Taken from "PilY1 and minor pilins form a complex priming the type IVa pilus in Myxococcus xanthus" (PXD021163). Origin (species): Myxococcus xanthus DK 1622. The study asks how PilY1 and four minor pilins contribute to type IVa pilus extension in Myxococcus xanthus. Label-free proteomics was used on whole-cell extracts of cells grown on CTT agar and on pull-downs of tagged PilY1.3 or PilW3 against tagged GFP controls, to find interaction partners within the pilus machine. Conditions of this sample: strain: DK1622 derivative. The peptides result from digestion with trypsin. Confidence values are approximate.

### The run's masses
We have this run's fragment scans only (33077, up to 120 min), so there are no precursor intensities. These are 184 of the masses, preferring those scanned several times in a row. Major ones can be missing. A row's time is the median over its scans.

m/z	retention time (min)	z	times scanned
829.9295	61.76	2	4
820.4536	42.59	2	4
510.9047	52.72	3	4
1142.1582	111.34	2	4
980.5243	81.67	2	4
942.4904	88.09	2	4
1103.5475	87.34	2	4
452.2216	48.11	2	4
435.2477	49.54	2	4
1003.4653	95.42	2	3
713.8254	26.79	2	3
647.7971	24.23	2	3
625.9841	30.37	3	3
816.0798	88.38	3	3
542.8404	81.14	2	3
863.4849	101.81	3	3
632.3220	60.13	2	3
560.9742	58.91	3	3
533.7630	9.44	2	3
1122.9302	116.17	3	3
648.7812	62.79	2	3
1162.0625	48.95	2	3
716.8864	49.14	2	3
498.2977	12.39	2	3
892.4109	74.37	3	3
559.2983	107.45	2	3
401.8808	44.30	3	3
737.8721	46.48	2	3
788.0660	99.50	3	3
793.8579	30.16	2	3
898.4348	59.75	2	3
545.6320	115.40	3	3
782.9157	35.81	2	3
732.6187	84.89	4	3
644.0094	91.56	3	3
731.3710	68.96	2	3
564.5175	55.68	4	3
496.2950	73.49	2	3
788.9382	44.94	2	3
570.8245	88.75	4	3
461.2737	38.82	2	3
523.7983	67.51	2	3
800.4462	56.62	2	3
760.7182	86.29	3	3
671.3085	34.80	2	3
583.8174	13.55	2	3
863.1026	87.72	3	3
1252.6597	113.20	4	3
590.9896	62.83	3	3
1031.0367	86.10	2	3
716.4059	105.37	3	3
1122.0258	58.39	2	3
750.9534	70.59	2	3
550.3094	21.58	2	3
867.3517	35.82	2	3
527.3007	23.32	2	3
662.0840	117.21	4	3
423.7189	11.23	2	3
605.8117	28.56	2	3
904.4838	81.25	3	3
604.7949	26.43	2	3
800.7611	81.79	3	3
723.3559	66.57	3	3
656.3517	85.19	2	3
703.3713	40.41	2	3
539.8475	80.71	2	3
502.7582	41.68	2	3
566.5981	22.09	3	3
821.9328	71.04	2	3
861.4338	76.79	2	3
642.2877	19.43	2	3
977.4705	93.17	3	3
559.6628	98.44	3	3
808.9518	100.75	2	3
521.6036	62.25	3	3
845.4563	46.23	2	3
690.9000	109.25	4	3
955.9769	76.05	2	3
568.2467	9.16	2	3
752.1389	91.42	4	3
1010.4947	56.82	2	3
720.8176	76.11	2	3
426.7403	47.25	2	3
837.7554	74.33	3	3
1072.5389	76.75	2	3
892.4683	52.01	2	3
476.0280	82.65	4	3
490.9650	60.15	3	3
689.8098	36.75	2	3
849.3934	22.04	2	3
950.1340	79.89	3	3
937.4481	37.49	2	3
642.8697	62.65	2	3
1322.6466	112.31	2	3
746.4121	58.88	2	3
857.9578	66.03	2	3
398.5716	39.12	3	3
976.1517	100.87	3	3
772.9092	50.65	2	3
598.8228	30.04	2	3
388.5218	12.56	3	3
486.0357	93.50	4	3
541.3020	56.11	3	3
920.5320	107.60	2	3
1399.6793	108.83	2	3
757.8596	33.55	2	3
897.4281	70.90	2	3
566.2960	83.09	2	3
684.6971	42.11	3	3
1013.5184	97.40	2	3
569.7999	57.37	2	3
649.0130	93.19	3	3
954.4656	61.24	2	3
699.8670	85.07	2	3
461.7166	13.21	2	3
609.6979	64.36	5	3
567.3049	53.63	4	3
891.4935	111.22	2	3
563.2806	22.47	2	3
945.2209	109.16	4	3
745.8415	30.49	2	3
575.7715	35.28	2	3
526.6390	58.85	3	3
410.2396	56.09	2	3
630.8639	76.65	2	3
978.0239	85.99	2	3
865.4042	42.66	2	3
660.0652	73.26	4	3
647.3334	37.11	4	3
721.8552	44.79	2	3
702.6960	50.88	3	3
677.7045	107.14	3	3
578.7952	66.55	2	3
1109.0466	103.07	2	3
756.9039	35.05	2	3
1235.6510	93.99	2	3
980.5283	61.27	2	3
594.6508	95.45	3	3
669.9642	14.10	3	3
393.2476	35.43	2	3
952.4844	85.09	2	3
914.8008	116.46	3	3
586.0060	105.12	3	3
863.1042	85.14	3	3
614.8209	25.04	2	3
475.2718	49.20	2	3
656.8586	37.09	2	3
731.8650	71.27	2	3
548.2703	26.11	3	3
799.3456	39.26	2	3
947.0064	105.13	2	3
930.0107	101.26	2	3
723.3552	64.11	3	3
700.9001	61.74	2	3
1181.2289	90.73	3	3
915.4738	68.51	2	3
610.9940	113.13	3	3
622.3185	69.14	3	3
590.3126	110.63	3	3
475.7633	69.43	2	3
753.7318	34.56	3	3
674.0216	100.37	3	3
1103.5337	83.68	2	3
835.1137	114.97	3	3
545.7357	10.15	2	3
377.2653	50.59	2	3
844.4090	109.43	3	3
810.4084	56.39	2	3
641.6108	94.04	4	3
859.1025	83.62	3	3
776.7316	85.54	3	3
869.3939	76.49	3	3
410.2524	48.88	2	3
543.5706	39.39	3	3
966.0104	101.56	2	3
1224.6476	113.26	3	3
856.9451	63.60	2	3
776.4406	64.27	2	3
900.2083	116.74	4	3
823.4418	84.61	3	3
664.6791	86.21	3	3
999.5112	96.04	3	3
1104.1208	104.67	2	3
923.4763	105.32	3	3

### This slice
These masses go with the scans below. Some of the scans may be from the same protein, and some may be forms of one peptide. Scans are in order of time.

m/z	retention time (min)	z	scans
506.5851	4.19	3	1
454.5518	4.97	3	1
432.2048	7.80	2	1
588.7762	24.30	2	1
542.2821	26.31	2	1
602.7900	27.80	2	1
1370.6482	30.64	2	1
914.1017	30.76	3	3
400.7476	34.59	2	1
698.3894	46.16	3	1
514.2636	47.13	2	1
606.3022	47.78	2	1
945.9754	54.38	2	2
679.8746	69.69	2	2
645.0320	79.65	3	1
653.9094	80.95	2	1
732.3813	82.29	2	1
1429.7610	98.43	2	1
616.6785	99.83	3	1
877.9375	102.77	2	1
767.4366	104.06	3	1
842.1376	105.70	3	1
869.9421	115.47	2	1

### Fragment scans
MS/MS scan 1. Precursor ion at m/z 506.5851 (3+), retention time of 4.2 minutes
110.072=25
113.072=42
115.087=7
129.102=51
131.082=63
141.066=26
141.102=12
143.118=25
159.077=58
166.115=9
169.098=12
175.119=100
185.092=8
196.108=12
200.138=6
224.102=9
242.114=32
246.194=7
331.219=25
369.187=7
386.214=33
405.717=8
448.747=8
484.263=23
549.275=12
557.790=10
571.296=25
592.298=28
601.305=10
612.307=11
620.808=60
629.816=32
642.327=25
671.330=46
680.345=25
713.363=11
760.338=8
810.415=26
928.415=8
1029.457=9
Leading candidate: GTTGSEAGARPSDRR (confidence 90%)
From: Uncharacterized protein (MXAN_4293, Q1D4F5)
Assignments:
131.082 a2
141.066 b2-18
159.077 b2
166.115 y2(2+)
175.119 y1
185.092 int. PS
242.114 b3-18
331.219 y2
448.747 y8-18(2+)
484.263 y9-18(2+)
549.275 y10-17(2+)
557.790 y10(2+)
592.298 y11-18(2+)
601.305 y11(2+)
620.808 y12-18(2+)
629.816 y12(2+)
671.330 y13-18(2+)
680.345 y13(2+)

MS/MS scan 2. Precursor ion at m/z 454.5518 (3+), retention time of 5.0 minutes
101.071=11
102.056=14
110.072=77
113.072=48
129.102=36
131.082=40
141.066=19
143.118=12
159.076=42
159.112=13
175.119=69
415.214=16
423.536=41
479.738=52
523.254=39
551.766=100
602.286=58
Relative to scan 1, this peptide measures about 156.10 Da lighter. The peaks in common include that scan's b2 and y1. Shifted by that mass, divided by the ion's charge: that scan's y10(2+) to 479.738 (y9(2+) here), y11(2+) to 523.254 (y10(2+) here), y12(2+) to 551.766 (y11(2+) here), y13(2+) to 602.286 (y12(2+) here).
Leading candidate: GTTGSEAGARPSDR (confidence 90%)
From: Uncharacterized protein (MXAN_4293, Q1D4F5)
Assignments:
102.056 imm E
131.082 a2
141.066 b2-18
159.076 b2
175.119 y1
415.214 y8(2+)
479.738 y9(2+)
523.254 y10(2+)
551.766 y11(2+)
602.286 y12(2+)

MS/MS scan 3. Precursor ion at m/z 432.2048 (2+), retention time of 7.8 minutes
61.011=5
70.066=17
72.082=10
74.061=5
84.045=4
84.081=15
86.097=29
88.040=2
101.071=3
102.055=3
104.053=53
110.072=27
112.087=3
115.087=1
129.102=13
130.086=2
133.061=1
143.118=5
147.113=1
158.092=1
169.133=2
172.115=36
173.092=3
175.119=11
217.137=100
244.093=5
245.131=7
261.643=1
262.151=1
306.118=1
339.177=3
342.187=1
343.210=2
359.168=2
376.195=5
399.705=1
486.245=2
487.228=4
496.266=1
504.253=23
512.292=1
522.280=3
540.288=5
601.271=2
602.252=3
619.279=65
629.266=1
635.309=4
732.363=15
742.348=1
Leading candidate: MIDQNSR (confidence 99%)
From: FHA domain protein (MXAN_3104, Q1D7R6)
Assignments:
84.045 imm Q-17
86.097 imm L/I
88.040 imm D
101.071 imm Q
104.053 imm M
112.087 imm R-17
158.092 y1-17
175.119 y1
217.137 a2
244.093 int. DQ
245.131 b2
262.151 y2
359.168 y3-17
376.195 y3
486.245 y4-18
487.228 y4-17
504.253 y4
601.271 y5-18
619.279 y5
732.363 y6

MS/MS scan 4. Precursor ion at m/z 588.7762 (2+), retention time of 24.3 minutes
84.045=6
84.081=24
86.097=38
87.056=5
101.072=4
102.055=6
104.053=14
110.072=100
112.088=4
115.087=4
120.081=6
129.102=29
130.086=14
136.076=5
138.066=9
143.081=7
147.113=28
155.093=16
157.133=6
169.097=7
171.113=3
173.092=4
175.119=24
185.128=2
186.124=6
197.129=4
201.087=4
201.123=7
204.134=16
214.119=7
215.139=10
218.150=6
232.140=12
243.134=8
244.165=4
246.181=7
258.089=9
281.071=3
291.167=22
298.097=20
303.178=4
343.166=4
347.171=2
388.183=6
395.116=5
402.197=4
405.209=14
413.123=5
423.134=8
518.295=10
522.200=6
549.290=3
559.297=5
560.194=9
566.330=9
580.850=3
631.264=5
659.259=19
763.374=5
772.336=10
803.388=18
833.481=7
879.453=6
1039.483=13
Leading candidate: HC(cam)DFVINSGK (confidence 99%)
From: FHA domain protein (MXAN_3104, Q1D7R6)
Assignments:
84.081 imm K-17
86.097 imm L/I
87.056 imm N
110.072 imm H
120.081 imm F
129.102 y1-18
130.086 y1-17
147.113 y1
186.124 y2-18
204.134 y2
291.167 y3
298.097 b2
388.183 y4-17
395.116 b3-18
405.209 y4
413.123 b3
423.134 int. C(cam)DF
518.295 y5
522.200 int. C(cam)DFV
560.194 b4
631.264 a5
659.259 b5
772.336 b6
879.453 y8
1039.483 y9

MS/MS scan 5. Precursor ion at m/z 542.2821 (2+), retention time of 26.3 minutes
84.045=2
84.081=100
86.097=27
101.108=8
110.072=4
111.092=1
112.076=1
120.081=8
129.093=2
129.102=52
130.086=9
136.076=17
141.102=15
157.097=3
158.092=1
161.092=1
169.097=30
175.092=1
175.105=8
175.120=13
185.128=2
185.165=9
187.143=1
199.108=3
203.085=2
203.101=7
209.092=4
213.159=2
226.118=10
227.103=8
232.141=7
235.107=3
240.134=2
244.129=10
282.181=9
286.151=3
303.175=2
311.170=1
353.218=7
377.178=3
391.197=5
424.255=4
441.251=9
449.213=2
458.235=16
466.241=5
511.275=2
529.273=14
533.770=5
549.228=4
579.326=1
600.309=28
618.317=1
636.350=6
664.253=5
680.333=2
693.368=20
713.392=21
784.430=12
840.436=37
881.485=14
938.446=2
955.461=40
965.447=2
Leading candidate: KDFGGLYQR (confidence 99%)
From: ATP synthase gamma chain (atpG, Q1CX34)
Assignments:
84.045 imm Q-17
84.081 imm K-17
86.097 imm L/I
101.108 a1
120.081 imm F
136.076 imm Y
158.092 y1-17
175.120 y1
226.118 b2-18
227.103 b2-17
244.129 b2
286.151 y2-17
303.175 y2
391.197 b3
449.213 y3-17
466.241 y3
533.770 p-17(2+)
579.326 y4
600.309 b6-18
618.317 b6
636.350 y5
693.368 y6
840.436 y7
938.446 y8-17
955.461 y8
Probably co-isolated: TTPALAAPEGR, 2+, precursor 542.29. Ions: b2 203.101, y2 232.141, y4 458.235, y5 529.273, y7 713.392, y8 784.430, y9 881.485

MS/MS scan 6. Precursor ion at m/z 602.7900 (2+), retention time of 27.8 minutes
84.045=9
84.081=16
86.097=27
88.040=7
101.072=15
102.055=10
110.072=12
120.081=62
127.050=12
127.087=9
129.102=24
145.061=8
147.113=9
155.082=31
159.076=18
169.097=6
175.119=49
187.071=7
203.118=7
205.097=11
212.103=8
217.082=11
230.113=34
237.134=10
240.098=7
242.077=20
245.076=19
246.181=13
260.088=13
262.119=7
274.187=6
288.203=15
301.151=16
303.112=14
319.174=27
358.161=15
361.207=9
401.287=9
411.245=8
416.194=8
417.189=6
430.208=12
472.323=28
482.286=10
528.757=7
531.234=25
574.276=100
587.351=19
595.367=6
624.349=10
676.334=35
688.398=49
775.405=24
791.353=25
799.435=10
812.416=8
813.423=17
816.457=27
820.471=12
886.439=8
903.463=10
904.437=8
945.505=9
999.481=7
Leading candidate: GSDEQTDALIR (confidence 90%)
From: Lipoprotein (MXAN_0235, Q1DFQ7)
Assignments:
84.045 imm E-18
86.097 imm L/I
88.040 imm D
101.072 imm Q
102.055 imm E
127.050 b2-18
145.061 b2
175.119 y1
242.077 b3-18
260.088 b3
288.203 y2
401.287 y3
472.323 y4
587.351 y5
688.398 y6
799.435 y7-17
816.457 y7
945.505 y8
Probably co-isolated: FGGEGC(cam)LAHVR, 2+, precursor 601.79. Ions: b2 205.097, b3 262.119, y2 274.187, y3 411.245, y4 482.286, y5 595.367, y7 812.416

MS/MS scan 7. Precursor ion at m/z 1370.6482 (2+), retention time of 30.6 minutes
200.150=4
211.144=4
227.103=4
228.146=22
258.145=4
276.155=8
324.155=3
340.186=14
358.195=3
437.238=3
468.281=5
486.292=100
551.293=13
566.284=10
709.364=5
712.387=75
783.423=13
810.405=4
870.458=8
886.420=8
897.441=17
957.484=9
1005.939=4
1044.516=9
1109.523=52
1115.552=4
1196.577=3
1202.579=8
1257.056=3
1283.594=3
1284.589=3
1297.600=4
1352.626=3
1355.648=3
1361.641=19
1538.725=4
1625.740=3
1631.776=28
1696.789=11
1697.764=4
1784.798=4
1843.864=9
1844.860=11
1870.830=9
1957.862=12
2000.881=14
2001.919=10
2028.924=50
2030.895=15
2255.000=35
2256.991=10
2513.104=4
Leading candidate: RAPPESATSPDSSSPASASSSAPEPLEK (confidence 99%)
From: Uncharacterized protein (MXAN_4293, Q1D4F5)
Assignments:
200.150 a2
211.144 int. PL
227.103 int. PE
228.146 b2
258.145 y2-18
276.155 y2
324.155 int. PPE
340.186 int. EPL
437.238 int. PEPL
468.281 y4-18
486.292 y4
551.293 b5
566.284 int. PEPLE
709.364 b7
712.387 y6
783.423 y7
810.405 b8
870.458 y8
897.441 b9
957.484 y9
1005.939 b22-18(2+)
1044.516 y10
1109.523 b11
1115.552 y11
1196.577 b12
1202.579 y12
1257.056 y26(2+)
1283.594 b13
1284.589 b13 13C
1297.600 b27(2+)
1352.626 b14-18
1361.641 p-18(2+)
1538.725 b16
1625.740 b17
1631.776 y17
1696.789 b18
1843.864 y19
1844.860 y19 13C
1870.830 b20
1957.862 b21
2028.924 b22
2255.000 b24
2513.104 y26

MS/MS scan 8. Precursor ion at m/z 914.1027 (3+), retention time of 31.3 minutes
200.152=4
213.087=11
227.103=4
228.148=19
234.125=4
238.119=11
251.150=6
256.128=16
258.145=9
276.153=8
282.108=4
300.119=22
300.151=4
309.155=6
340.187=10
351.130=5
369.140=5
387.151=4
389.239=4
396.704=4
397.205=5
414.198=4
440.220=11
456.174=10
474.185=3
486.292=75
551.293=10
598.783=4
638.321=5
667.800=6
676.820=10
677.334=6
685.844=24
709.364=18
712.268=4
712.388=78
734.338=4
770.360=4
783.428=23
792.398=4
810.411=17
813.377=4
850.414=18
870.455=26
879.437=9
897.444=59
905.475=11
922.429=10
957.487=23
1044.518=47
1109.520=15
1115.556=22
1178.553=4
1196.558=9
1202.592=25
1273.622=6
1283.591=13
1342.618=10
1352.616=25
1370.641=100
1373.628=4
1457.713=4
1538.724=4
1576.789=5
Same neutral mass as scan 7, at another charge. Recurring here: that scan's y4, y6, y7, y8, y9, y10, y11 and y12.
Leading candidate: RAPPESATSPDSSSPASASSSAPEPLEK (confidence 99%)
From: Uncharacterized protein (MXAN_4293, Q1D4F5)
Assignments:
200.152 a2
213.087 int. PD
227.103 int. PE
228.148 b2
238.119 int. SPA-18
256.128 int. SPA
258.145 y2-18
276.153 y2
282.108 int. SPD-18
300.119 int. SPD
340.187 int. EPL
387.151 int. SPDS
389.239 y3
396.704 b8-18(2+)
414.198 int. PASAS
440.220 b9-18(2+)
474.185 int. PDSSS
486.292 y4
551.293 b5
598.783 b12(2+)
638.321 b6
677.334 y14-17(2+)
685.844 y14(2+)
709.364 b7
712.388 y6
734.338 b15(2+)
783.428 y7
792.398 b8-18
810.411 b8
813.377 b17(2+)
870.455 y8
879.437 b9-18
897.444 b9
922.429 y19(2+)
957.487 y9
1044.518 y10
1109.520 b11
1115.556 y11
1178.553 b12-18
1196.558 b12
1202.592 y12
1273.622 y13
1283.591 b13
1352.616 b14-18
1370.641 p(2+)
1457.713 y15
1538.724 b16

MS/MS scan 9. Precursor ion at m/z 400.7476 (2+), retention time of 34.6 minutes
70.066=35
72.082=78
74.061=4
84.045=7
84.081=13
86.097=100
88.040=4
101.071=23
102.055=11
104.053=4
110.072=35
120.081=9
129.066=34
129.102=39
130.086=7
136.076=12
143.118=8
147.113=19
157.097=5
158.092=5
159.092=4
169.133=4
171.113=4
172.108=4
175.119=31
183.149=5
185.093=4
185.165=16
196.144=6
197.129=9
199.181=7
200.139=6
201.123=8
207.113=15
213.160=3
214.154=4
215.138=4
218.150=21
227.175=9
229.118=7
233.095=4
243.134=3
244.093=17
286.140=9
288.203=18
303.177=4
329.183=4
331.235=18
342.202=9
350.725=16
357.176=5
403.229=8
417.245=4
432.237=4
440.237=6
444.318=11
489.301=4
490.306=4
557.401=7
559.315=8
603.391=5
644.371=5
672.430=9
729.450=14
Leading candidate: AGDLILAK (confidence 99%)
From: Uncharacterized protein (MXAN_4293, Q1D4F5)
Assignments:
84.081 imm K-17
86.097 imm L/I
88.040 imm D
101.071 a2
129.066 b2
129.102 y1-18
130.086 y1-17
147.113 y1
200.139 y2-18
201.123 y2-17
218.150 y2
244.093 b3
286.140 int. GDL
329.183 a4
331.235 y3
342.202 int. DLI
357.176 b4
444.318 y4
557.401 y5
672.430 y6
729.450 y7

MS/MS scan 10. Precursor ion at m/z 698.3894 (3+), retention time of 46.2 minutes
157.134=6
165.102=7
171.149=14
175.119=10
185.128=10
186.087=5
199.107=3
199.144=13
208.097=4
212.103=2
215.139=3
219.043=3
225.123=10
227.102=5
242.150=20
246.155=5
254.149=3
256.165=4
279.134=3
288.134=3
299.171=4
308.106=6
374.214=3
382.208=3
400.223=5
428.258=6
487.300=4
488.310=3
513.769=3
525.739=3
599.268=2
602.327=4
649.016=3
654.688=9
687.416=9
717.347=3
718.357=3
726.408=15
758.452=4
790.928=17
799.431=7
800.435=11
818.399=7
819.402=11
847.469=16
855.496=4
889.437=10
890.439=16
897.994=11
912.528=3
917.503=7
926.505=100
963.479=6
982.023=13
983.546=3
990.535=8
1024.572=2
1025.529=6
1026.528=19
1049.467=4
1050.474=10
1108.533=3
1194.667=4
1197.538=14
Leading candidate: IQGTLETRPNAGPAGAATVLR (confidence 99%)
From: Lipoprotein (MXAN_0235, Q1DFQ7)
Assignments:
175.119 y1
186.087 int. QG
212.103 int. PN
215.139 int. TL
225.123 b2-17
242.150 b2
299.171 b3
382.208 b4-18
400.223 b4
428.258 y9(2+)
687.416 y7
726.408 y15(2+)
758.452 y8
790.928 y16(2+)
847.469 y17(2+)
855.496 y9
897.994 y18(2+)
912.528 y10
917.503 y19-18(2+)
926.505 y19(2+)
982.023 y20-17(2+)
990.535 y20(2+)
1194.667 y13

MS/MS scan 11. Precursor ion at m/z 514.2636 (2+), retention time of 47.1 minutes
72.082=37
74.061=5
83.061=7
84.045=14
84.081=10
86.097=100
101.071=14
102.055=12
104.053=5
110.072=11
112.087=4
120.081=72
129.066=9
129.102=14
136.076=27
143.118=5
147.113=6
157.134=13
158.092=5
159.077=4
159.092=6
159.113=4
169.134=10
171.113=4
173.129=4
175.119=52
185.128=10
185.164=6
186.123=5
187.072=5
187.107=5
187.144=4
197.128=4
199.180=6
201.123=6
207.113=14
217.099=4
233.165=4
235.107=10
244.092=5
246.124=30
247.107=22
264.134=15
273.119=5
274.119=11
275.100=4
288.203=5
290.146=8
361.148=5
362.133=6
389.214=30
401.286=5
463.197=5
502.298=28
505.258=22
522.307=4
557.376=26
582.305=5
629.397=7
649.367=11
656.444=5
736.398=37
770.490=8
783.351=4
Leading candidate: QYSFIVDR (confidence 99%)
From: Large ribosomal subunit protein uL23 (rplW, Q1D773)
Assignments:
72.082 imm V
84.045 imm Q-17
86.097 imm L/I
101.071 a1
112.087 imm R-17
120.081 imm F
136.076 imm Y
158.092 y1-17
175.119 y1
207.113 int. SF-28
217.099 int. SF-18
235.107 int. SF
264.134 a2
273.119 y2-17
274.119 b2-18
275.100 b2-17
290.146 y2
361.148 b3-18
362.133 b3-17
389.214 y3
502.298 y4
505.258 p-18(2+)
649.367 y5
736.398 y6

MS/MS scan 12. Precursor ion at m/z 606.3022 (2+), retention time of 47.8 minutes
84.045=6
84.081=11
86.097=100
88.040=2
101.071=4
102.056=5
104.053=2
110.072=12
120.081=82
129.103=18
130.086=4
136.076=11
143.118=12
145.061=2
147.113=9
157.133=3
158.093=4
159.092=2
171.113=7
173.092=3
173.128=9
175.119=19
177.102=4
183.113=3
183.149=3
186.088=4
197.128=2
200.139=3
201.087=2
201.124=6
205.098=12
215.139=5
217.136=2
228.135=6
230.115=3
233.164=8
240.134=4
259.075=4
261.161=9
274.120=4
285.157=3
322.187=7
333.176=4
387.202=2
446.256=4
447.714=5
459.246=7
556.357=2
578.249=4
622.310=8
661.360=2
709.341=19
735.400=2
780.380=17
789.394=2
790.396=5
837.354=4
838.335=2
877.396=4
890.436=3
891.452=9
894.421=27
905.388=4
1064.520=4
Leading candidate: FGINASYHFR (confidence 99%)
From: Outer membrane protein beta-barrel domain-containing protein (MXAN_7317, Q1CVZ3)
Assignments:
86.097 imm L/I
110.072 imm H
120.081 imm F
136.076 imm Y
143.118 int. GI-28
158.093 y1-17
171.113 int. GI
175.119 y1
177.102 a2
186.088 int. NA
200.139 int. IN-28
205.098 b2
228.135 int. IN
285.157 int. GIN
322.187 y2
447.714 y7(2+)
459.246 y3
622.310 y4
709.341 y5
780.380 y6
877.396 y7-17
894.421 y7
1064.520 y9

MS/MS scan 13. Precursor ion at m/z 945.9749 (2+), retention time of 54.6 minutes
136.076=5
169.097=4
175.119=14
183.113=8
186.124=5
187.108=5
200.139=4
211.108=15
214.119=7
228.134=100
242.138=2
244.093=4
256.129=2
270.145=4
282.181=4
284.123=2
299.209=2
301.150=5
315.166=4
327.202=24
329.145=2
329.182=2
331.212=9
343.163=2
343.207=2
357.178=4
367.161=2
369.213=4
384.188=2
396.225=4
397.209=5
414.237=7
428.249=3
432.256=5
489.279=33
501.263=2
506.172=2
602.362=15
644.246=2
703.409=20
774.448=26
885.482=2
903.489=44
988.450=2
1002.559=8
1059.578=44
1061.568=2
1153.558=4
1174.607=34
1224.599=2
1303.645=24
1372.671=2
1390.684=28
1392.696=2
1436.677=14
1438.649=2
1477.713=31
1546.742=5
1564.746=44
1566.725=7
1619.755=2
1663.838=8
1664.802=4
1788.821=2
Leading candidate: LNVSSSEDGVEATIGTGVR (confidence 99%)
From: Outer membrane protein beta-barrel domain-containing protein (MXAN_7317, Q1CVZ3)
Assignments:
169.097 int. VS-18
175.119 y1
186.124 int. NV-28
187.108 int. VS
200.139 a2
211.108 b2-17
214.119 int. NV
228.134 b2
299.209 a3
301.150 int. NVS
315.166 int. GTGV
327.202 b3
329.182 int. IGTG
331.212 y3
357.178 int. GVEA
396.225 b4-18
397.209 b4-17
414.237 b4
432.256 y4
489.279 y5
501.263 b5
602.362 y6
703.409 y7
774.448 y8
885.482 y9-18
903.489 y9
988.450 b10
1002.559 y10
1059.578 y11
1174.607 y12
1303.645 y13
1372.671 y14-18
1390.684 y14
1477.713 y15
1546.742 y16-18
1564.746 y16

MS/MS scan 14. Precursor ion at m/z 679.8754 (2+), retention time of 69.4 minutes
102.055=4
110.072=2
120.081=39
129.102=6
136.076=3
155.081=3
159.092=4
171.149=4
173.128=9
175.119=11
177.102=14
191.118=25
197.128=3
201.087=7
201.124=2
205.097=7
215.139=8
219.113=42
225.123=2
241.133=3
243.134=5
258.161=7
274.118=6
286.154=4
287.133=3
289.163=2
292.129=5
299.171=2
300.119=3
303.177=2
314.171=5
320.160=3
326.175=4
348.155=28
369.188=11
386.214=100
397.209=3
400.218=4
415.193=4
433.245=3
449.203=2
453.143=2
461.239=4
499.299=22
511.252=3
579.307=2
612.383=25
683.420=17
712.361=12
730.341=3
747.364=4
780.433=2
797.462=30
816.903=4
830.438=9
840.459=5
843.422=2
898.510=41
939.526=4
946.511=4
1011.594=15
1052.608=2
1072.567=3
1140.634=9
Leading candidate: FAELTNALIPGGR (confidence 99%)
From: Uncharacterized protein (MXAN_4293, Q1D4F5)
Assignments:
102.055 imm E
120.081 imm F
155.081 int. PG
175.119 y1
191.118 a2
197.128 int. LT-18
201.087 int. AE
215.139 int. LT
219.113 b2
225.123 int. EL-18
243.134 int. EL
287.133 int. TNA
289.163 y3
299.171 int. NAL
314.171 int. AEL
320.160 a3
348.155 b3
369.188 y4-17
386.214 y4
400.218 int. LTNA
433.245 a4
461.239 b4
499.299 y5
612.383 y6
683.420 y7
730.341 b7-17
747.364 b7
780.433 y8-17
797.462 y8
843.422 b8-17
898.510 y9
1011.594 y10
1140.634 y11
Probably co-isolated: GFSLGAC(cam)EYLVKPVEPDR, 3+, precursor 679.68. Ions: b2 205.097, b3 292.129, y6 712.361, y7 840.459, y8 939.526, y9 1052.608

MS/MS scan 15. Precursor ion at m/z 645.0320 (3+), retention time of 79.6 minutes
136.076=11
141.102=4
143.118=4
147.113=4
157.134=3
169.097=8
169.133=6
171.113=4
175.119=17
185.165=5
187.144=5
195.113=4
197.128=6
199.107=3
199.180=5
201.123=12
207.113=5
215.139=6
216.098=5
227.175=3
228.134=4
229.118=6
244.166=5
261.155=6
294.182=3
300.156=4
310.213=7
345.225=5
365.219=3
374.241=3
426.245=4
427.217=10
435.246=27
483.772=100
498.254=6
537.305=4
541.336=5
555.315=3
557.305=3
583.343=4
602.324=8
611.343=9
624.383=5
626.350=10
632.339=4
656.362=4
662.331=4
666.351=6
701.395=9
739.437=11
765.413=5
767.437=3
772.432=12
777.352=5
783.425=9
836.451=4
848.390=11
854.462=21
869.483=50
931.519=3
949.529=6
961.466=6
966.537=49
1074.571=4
Leading candidate: DLKPTLDALPPAVQEAVR (confidence 99%)
From: Lipoprotein (MXAN_3698, Q1D638)
Assignments:
141.102 int. PA-28
143.118 int. AV-28
169.097 int. PA
171.113 int. AV
175.119 y1
187.144 int. TL-28
195.113 int. PP
197.128 int. TL-18
199.107 int. PT
201.123 a2
215.139 int. TL
228.134 int. VQ
229.118 b2
300.156 int. LDA
345.225 y3
365.219 int. PPAV
426.245 y8-18(2+)
427.217 int. PTLD
435.246 y8(2+)
483.772 y9(2+)
498.254 int. PTLDA
537.305 b5-18
555.315 b5
602.324 y5
611.343 int. PTLDAL
701.395 y6
765.413 b7-18
772.432 y7
783.425 b7
836.451 b8-18
854.462 b8
869.483 y8
949.529 b9-18
966.537 y9

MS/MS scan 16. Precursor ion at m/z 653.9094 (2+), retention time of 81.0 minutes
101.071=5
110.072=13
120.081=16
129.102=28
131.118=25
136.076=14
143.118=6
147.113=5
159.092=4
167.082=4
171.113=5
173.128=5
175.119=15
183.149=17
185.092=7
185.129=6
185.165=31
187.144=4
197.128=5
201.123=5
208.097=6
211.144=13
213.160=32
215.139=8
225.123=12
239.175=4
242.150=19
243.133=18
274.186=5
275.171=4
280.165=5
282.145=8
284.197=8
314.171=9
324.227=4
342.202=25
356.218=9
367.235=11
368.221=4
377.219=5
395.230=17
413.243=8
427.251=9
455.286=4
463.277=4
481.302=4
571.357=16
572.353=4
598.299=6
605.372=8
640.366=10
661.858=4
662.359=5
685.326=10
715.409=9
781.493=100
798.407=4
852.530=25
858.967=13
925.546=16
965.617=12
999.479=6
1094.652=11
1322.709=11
Leading candidate: VLELAPIPVTVR (confidence 99%)
From: Lipoprotein (MXAN_1928, Q1DB01)
Assignments:
175.119 y1
185.165 a2
213.160 b2
274.186 y2
314.171 int. ELA
342.202 b3
356.218 int. LEL
455.286 b4
571.357 y5
605.372 b6-18
781.493 y7
852.530 y8
965.617 y9
1094.652 y10
Probably co-isolated: LQPPSIPLISNLSGHEAGK, 3+, precursor 653.36. Ions: y1 147.113, b2 242.150, y3 275.171, y6 598.299, y7 685.326, y8 798.407, y10 999.479, y13 1322.709

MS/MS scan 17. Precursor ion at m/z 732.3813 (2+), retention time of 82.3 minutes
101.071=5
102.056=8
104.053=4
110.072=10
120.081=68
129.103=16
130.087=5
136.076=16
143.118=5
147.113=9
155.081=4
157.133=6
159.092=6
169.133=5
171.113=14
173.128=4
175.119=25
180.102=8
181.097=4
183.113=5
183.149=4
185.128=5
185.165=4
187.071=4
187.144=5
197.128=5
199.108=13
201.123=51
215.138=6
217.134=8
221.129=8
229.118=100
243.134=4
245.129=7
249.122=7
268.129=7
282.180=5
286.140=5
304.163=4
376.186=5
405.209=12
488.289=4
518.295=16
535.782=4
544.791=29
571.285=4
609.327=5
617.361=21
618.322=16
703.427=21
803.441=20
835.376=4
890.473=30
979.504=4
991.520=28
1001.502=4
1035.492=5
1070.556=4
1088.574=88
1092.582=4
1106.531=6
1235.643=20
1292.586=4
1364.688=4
Leading candidate: VEFPTSWVITER (confidence 99%)
From: Lipoprotein (MXAN_3698, Q1D638)
Assignments:
102.056 imm E
120.081 imm F
159.092 imm W
171.113 int. PT-28
175.119 y1
181.097 int. PT-18
187.144 int. IT-28
197.128 int. IT-18
199.108 int. PT
201.123 a2
215.138 int. IT
217.134 int. FP-28
229.118 b2
245.129 int. FP
268.129 int. PTS-18
286.140 int. PTS
304.163 y2
376.186 b3
405.209 y3
518.295 y4
535.782 y9-18(2+)
544.791 y9(2+)
571.285 int. PTSWV
617.361 y5
618.322 y10(2+)
803.441 y6
890.473 y7
991.520 y8
1070.556 y9-18
1088.574 y9
1235.643 y10
1364.688 y11

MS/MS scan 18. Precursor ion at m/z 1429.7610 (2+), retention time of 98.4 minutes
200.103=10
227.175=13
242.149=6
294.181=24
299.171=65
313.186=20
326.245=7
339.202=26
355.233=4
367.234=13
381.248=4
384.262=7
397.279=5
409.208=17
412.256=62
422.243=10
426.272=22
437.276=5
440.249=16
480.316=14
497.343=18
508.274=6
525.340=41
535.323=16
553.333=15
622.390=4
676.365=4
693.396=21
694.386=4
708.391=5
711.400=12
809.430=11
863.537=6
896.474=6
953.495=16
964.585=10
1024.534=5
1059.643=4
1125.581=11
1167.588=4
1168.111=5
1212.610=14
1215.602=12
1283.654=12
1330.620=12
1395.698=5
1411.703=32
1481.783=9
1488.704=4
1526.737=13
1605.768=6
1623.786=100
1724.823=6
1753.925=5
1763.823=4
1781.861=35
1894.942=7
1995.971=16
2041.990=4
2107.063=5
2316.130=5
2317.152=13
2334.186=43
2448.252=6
Leading candidate: VAQLLPLQTLGTPDQASTAGSTSLVDFK (confidence 99%)
From: ATP synthase gamma chain (atpG, Q1CX34)
Assignments:
200.103 int. AQ
227.175 int. LL
242.149 int. QL
294.181 y2
299.171 b3
313.186 int. AQL
339.202 int. PLQ
355.233 int. QLL
384.262 a4
409.208 y3
412.256 b4
426.272 int. AQLL
440.249 int. PLQT
497.343 a5
508.274 y4
525.340 b5
553.333 int. PLQTL
622.390 b6
708.391 y6
809.430 y7
863.537 b8
896.474 y8
953.495 y9
964.585 b9
1024.534 y10
1059.643 b10-18
1125.581 y11
1167.588 y23(2+)
1212.610 y12
1283.654 y13
1411.703 y14
1526.737 y15
1605.768 y16-18
1623.786 y16
1724.823 y17
1781.861 y18
1894.942 y19
1995.971 y20
2317.152 y23-17
2334.186 y23

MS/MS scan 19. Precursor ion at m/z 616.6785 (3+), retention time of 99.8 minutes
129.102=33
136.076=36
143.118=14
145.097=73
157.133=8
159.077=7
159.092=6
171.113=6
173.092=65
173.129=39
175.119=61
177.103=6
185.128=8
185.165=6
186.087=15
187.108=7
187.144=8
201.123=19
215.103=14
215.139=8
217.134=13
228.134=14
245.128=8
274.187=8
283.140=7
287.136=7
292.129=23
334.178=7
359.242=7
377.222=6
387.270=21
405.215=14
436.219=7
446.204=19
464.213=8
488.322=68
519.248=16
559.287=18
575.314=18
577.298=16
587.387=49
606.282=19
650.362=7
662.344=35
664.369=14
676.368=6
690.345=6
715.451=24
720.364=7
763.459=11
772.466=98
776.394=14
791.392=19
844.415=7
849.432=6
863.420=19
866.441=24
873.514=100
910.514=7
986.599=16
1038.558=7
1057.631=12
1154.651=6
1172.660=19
Leading candidate: TAAGYLVDALTGQVTLVR (confidence 99%)
From: Lipoprotein (MXAN_1928, Q1DB01)
Assignments:
136.076 imm Y
145.097 a2
157.133 int. AL-28
159.077 int. TG
173.092 b2
173.129 int. VT-28
175.119 y1
185.128 int. AL
186.087 int. GQ
187.108 int. VD-28
187.144 int. LT-28
201.123 int. VT
215.103 int. VD
215.139 int. LT
228.134 int. QV
274.187 y2
283.140 b4-18
287.136 int. TGQ
292.129 int. AGY
334.178 int. GYL
387.270 y3
405.215 int. AGYL
436.219 a5
446.204 b5-18
464.213 b5
488.322 y4
559.287 b6-18
577.298 b6
587.387 y5
676.368 b7
715.451 y6
772.466 y7
791.392 b8
844.415 b9-18
873.514 y8
986.599 y9
1057.631 y10
1154.651 y11-18
1172.660 y11

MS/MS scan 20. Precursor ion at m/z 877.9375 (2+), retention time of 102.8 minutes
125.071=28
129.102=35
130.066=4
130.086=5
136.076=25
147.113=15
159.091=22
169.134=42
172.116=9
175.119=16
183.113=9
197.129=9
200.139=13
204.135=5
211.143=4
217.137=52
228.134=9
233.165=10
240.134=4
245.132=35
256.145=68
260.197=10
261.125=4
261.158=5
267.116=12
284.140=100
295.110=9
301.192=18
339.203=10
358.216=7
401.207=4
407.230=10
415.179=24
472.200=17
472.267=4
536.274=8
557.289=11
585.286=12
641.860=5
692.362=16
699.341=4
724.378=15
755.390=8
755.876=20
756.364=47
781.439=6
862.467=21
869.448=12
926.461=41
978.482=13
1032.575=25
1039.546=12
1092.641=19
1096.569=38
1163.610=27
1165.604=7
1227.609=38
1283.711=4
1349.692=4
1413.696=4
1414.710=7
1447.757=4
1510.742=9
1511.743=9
Leading candidate: LMPWMGLGIGYEM(ox)LK (confidence 99%)
From: Outer membrane protein beta-barrel domain-containing protein (MXAN_7317, Q1CVZ3)
Assignments:
129.102 y1-18
130.086 y1-17
136.076 imm Y
147.113 y1
159.091 imm W
217.137 a2
228.134 int. GLG
245.132 b2
260.197 y2
407.230 y3
415.179 int. MPW
472.200 int. PWMG
536.274 y4
585.286 int. PWMGL
692.362 y6-64
699.341 y5
755.876 y13(2+)
756.364 y6
862.467 y8-64
869.448 y7
926.461 y8
1032.575 y10-64
1039.546 y9
1096.569 y10
1163.610 y11-64
1227.609 y11
1349.692 y12-64
1413.696 y12
1510.742 y13
1511.743 y13 13C

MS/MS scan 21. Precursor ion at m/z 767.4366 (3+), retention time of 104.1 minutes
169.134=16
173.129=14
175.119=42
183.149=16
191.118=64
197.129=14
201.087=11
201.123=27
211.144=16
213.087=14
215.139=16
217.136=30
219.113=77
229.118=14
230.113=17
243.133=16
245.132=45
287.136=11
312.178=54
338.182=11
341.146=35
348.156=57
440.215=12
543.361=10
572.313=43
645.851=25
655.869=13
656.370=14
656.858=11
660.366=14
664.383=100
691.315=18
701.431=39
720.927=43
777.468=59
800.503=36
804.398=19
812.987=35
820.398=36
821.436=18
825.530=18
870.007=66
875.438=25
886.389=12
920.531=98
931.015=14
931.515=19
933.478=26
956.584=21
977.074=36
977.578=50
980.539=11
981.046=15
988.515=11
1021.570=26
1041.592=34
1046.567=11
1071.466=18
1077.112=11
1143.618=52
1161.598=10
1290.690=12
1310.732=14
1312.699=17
Against scan 14, the neutral mass is about 941.55 Da heavier. Recurring here: that scan's b2, b3 and y1.
Leading candidate: FAELTNALIPGGRGLVQQLFR (confidence 99%)
From: Uncharacterized protein (MXAN_4293, Q1D4F5)
Assignments:
175.119 y1
183.149 int. IP-28
191.118 a2
197.129 int. LT-18
201.087 int. AE
211.144 int. IP
215.139 int. LT
219.113 b2
243.133 int. EL
287.136 int. TNA
348.156 b3
655.869 y12-17(2+)
656.370 y12-17(2+) 13C
664.383 y12(2+)
720.927 y13(2+)
777.468 y14(2+)
812.987 y15(2+)
870.007 y16(2+)
920.531 y17(2+)
977.074 y18(2+)
977.578 y18(2+) 13C
981.046 b19-18(2+)
1041.592 y19(2+)
1077.112 y20(2+)
1310.732 y12-17
Probably co-isolated: SMTGHMLGAAGGFEGVVSALALAR, 3+, precursor 768.39. Ions: y5 543.361, y7 701.431, y8 800.503, b9 886.389, y10 956.584, b12 1071.466

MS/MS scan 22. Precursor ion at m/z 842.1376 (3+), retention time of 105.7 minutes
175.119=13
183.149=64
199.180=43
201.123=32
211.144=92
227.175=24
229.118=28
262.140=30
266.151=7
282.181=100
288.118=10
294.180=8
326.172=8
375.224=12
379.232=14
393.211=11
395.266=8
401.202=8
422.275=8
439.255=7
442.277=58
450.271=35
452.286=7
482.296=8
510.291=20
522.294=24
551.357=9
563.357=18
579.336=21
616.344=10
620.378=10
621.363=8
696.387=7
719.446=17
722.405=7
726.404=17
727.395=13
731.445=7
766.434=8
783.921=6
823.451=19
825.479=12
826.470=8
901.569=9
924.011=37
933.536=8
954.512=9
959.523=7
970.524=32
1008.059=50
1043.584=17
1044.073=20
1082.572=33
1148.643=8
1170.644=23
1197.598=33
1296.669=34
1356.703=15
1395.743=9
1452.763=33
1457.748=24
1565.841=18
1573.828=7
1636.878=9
Leading candidate: VEPLAPAPLALGVVDGAEVFHPGLR (confidence 99%)
From: Lipoprotein (MXAN_1928, Q1DB01)
Assignments:
175.119 y1
201.123 a2
229.118 b2
266.151 int. PAP
282.181 int. PLA
326.172 b3
379.232 int. PLAP
395.266 int. PLAL
439.255 b4
442.277 y4
450.271 int. PLAPA
452.286 int. PLALG
482.296 a5
510.291 b5
551.357 int. PLALGV
563.357 int. PAPLAL
579.336 y5
726.404 y6
825.479 y7
924.011 y18(2+)
954.512 y8
959.523 y19(2+)
1008.059 y20(2+)
1043.584 y21(2+)
1082.572 y10
1148.643 y23(2+)
1197.598 y11
1296.669 y12
1395.743 y13
1452.763 y14
1565.841 y15
1636.878 y16

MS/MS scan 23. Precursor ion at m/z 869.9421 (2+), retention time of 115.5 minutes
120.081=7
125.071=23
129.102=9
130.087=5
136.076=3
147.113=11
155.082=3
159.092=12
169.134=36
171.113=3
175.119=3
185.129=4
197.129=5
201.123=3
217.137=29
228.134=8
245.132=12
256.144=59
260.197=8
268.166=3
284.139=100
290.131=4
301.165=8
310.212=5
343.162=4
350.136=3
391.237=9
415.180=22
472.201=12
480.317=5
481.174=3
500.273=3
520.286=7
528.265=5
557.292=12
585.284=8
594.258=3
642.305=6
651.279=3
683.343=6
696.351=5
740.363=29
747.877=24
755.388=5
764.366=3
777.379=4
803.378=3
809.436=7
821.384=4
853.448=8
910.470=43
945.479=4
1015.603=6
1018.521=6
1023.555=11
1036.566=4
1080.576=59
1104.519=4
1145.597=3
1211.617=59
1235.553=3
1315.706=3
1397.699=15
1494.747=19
Compared with scan 20, the neutral mass is about 15.99 Da lighter. The peaks in common include scan 20's b2, y1 and y2. Moved by the same mass: that scan's y3 to 391.237, y5 to 683.343, y6 to 740.363, y7 to 853.448, y8 to 910.470.
Leading candidate: LMPWMGLGIGYEMLK (confidence 99%)
From: Outer membrane protein beta-barrel domain-containing protein (MXAN_7317, Q1CVZ3)
Assignments:
129.102 y1-18
130.087 y1-17
136.076 imm Y
147.113 y1
159.092 imm W
171.113 int. GL
217.137 a2
228.134 int. GLG
245.132 b2
256.144 int. PW-28
260.197 y2
284.139 int. PW
350.136 int. GYE
391.237 y3
415.180 int. MPW
472.201 int. PWMG
481.174 int. GYEM
500.273 a4
528.265 b4
585.284 int. PWMGL
642.305 int. PWMGLG
683.343 y5
740.363 y6
747.877 y13(2+)
853.448 y7
910.470 y8
1023.555 y9
1080.576 y10
1211.617 y11
1397.699 y12
1494.747 y13

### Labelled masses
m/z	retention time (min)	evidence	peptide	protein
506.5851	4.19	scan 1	GTTGSEAGARPSDRR	Uncharacterized protein (Q1D4F5)
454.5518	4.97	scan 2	GTTGSEAGARPSDR	Uncharacterized protein (Q1D4F5)
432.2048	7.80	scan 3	MIDQNSR	FHA domain protein (Q1D7R6)
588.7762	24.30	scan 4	HC(cam)DFVINSGK	FHA domain protein (Q1D7R6)
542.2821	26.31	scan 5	KDFGGLYQR	atpG
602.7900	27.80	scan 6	GSDEQTDALIR	Lipoprotein (Q1DFQ7)
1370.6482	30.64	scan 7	RAPPESATSPDSSSPASASSSAPEPLEK	Uncharacterized protein (Q1D4F5)
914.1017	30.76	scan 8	RAPPESATSPDSSSPASASSSAPEPLEK	Uncharacterized protein (Q1D4F5)
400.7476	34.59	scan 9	AGDLILAK	Uncharacterized protein (Q1D4F5)
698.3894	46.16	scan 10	IQGTLETRPNAGPAGAATVLR	Lipoprotein (Q1DFQ7)
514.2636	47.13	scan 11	QYSFIVDR	rplW
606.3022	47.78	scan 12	FGINASYHFR	Outer membrane protein beta-barrel domain-containing protein (Q1CVZ3)
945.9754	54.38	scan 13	LNVSSSEDGVEATIGTGVR	Outer membrane protein beta-barrel domain-containing protein (Q1CVZ3)
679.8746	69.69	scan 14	FAELTNALIPGGR	Uncharacterized protein (Q1D4F5)
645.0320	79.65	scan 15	DLKPTLDALPPAVQEAVR	Lipoprotein (Q1D638)
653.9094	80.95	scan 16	VLELAPIPVTVR	Lipoprotein (Q1DB01)
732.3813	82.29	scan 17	VEFPTSWVITER	Lipoprotein (Q1D638)
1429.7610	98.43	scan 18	VAQLLPLQTLGTPDQASTAGSTSLVDFK	atpG
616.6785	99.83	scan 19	TAAGYLVDALTGQVTLVR	Lipoprotein (Q1DB01)
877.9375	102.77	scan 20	LMPWMGLGIGYEM(ox)LK	Outer membrane protein beta-barrel domain-containing protein (Q1CVZ3)
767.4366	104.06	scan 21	FAELTNALIPGGRGLVQQLFR	Uncharacterized protein (Q1D4F5)
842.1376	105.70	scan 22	VEPLAPAPLALGVVDGAEVFHPGLR	Lipoprotein (Q1DB01)
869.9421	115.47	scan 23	LMPWMGLGIGYEMLK	Outer membrane protein beta-barrel domain-containing protein (Q1CVZ3)

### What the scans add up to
- Scans 1, 2, 7, 8, 9, 14 and 21: 6 peptides of Uncharacterized protein (MXAN_4293, Q1D4F5). These scans cover residues 24-44, 101-108 and 112-153 of its 157 residues.
- Scans 3 and 4: 2 peptides of FHA domain protein (MXAN_3104, Q1D7R6). These scans cover residues 1-7 and 223-232 of its 288 residues.
- Scans 5 and 18: 2 peptides of ATP synthase gamma chain (atpG, Q1CX34). These scans cover residues 136-144 and 186-213 of its 294 residues.
- Scans 6 and 10: 2 peptides of Lipoprotein (MXAN_0235, Q1DFQ7). These scans cover residues 107-117 and 127-147 of its 153 residues.
- Scans 12, 13, 20 and 23: 3 peptides of Outer membrane protein beta-barrel domain-containing protein (MXAN_7317, Q1CVZ3). These scans cover residues 114-123 and 128-161 of its 238 residues.
- Scans 15 and 17: 2 peptides of Lipoprotein (MXAN_3698, Q1D638). These scans cover residues 105-116 and 167-184 of its 248 residues.
- Scans 16, 19 and 22: 3 peptides of Lipoprotein (MXAN_1928, Q1DB01). These scans cover residues 207-218, 332-349 and 374-398 of its 656 residues.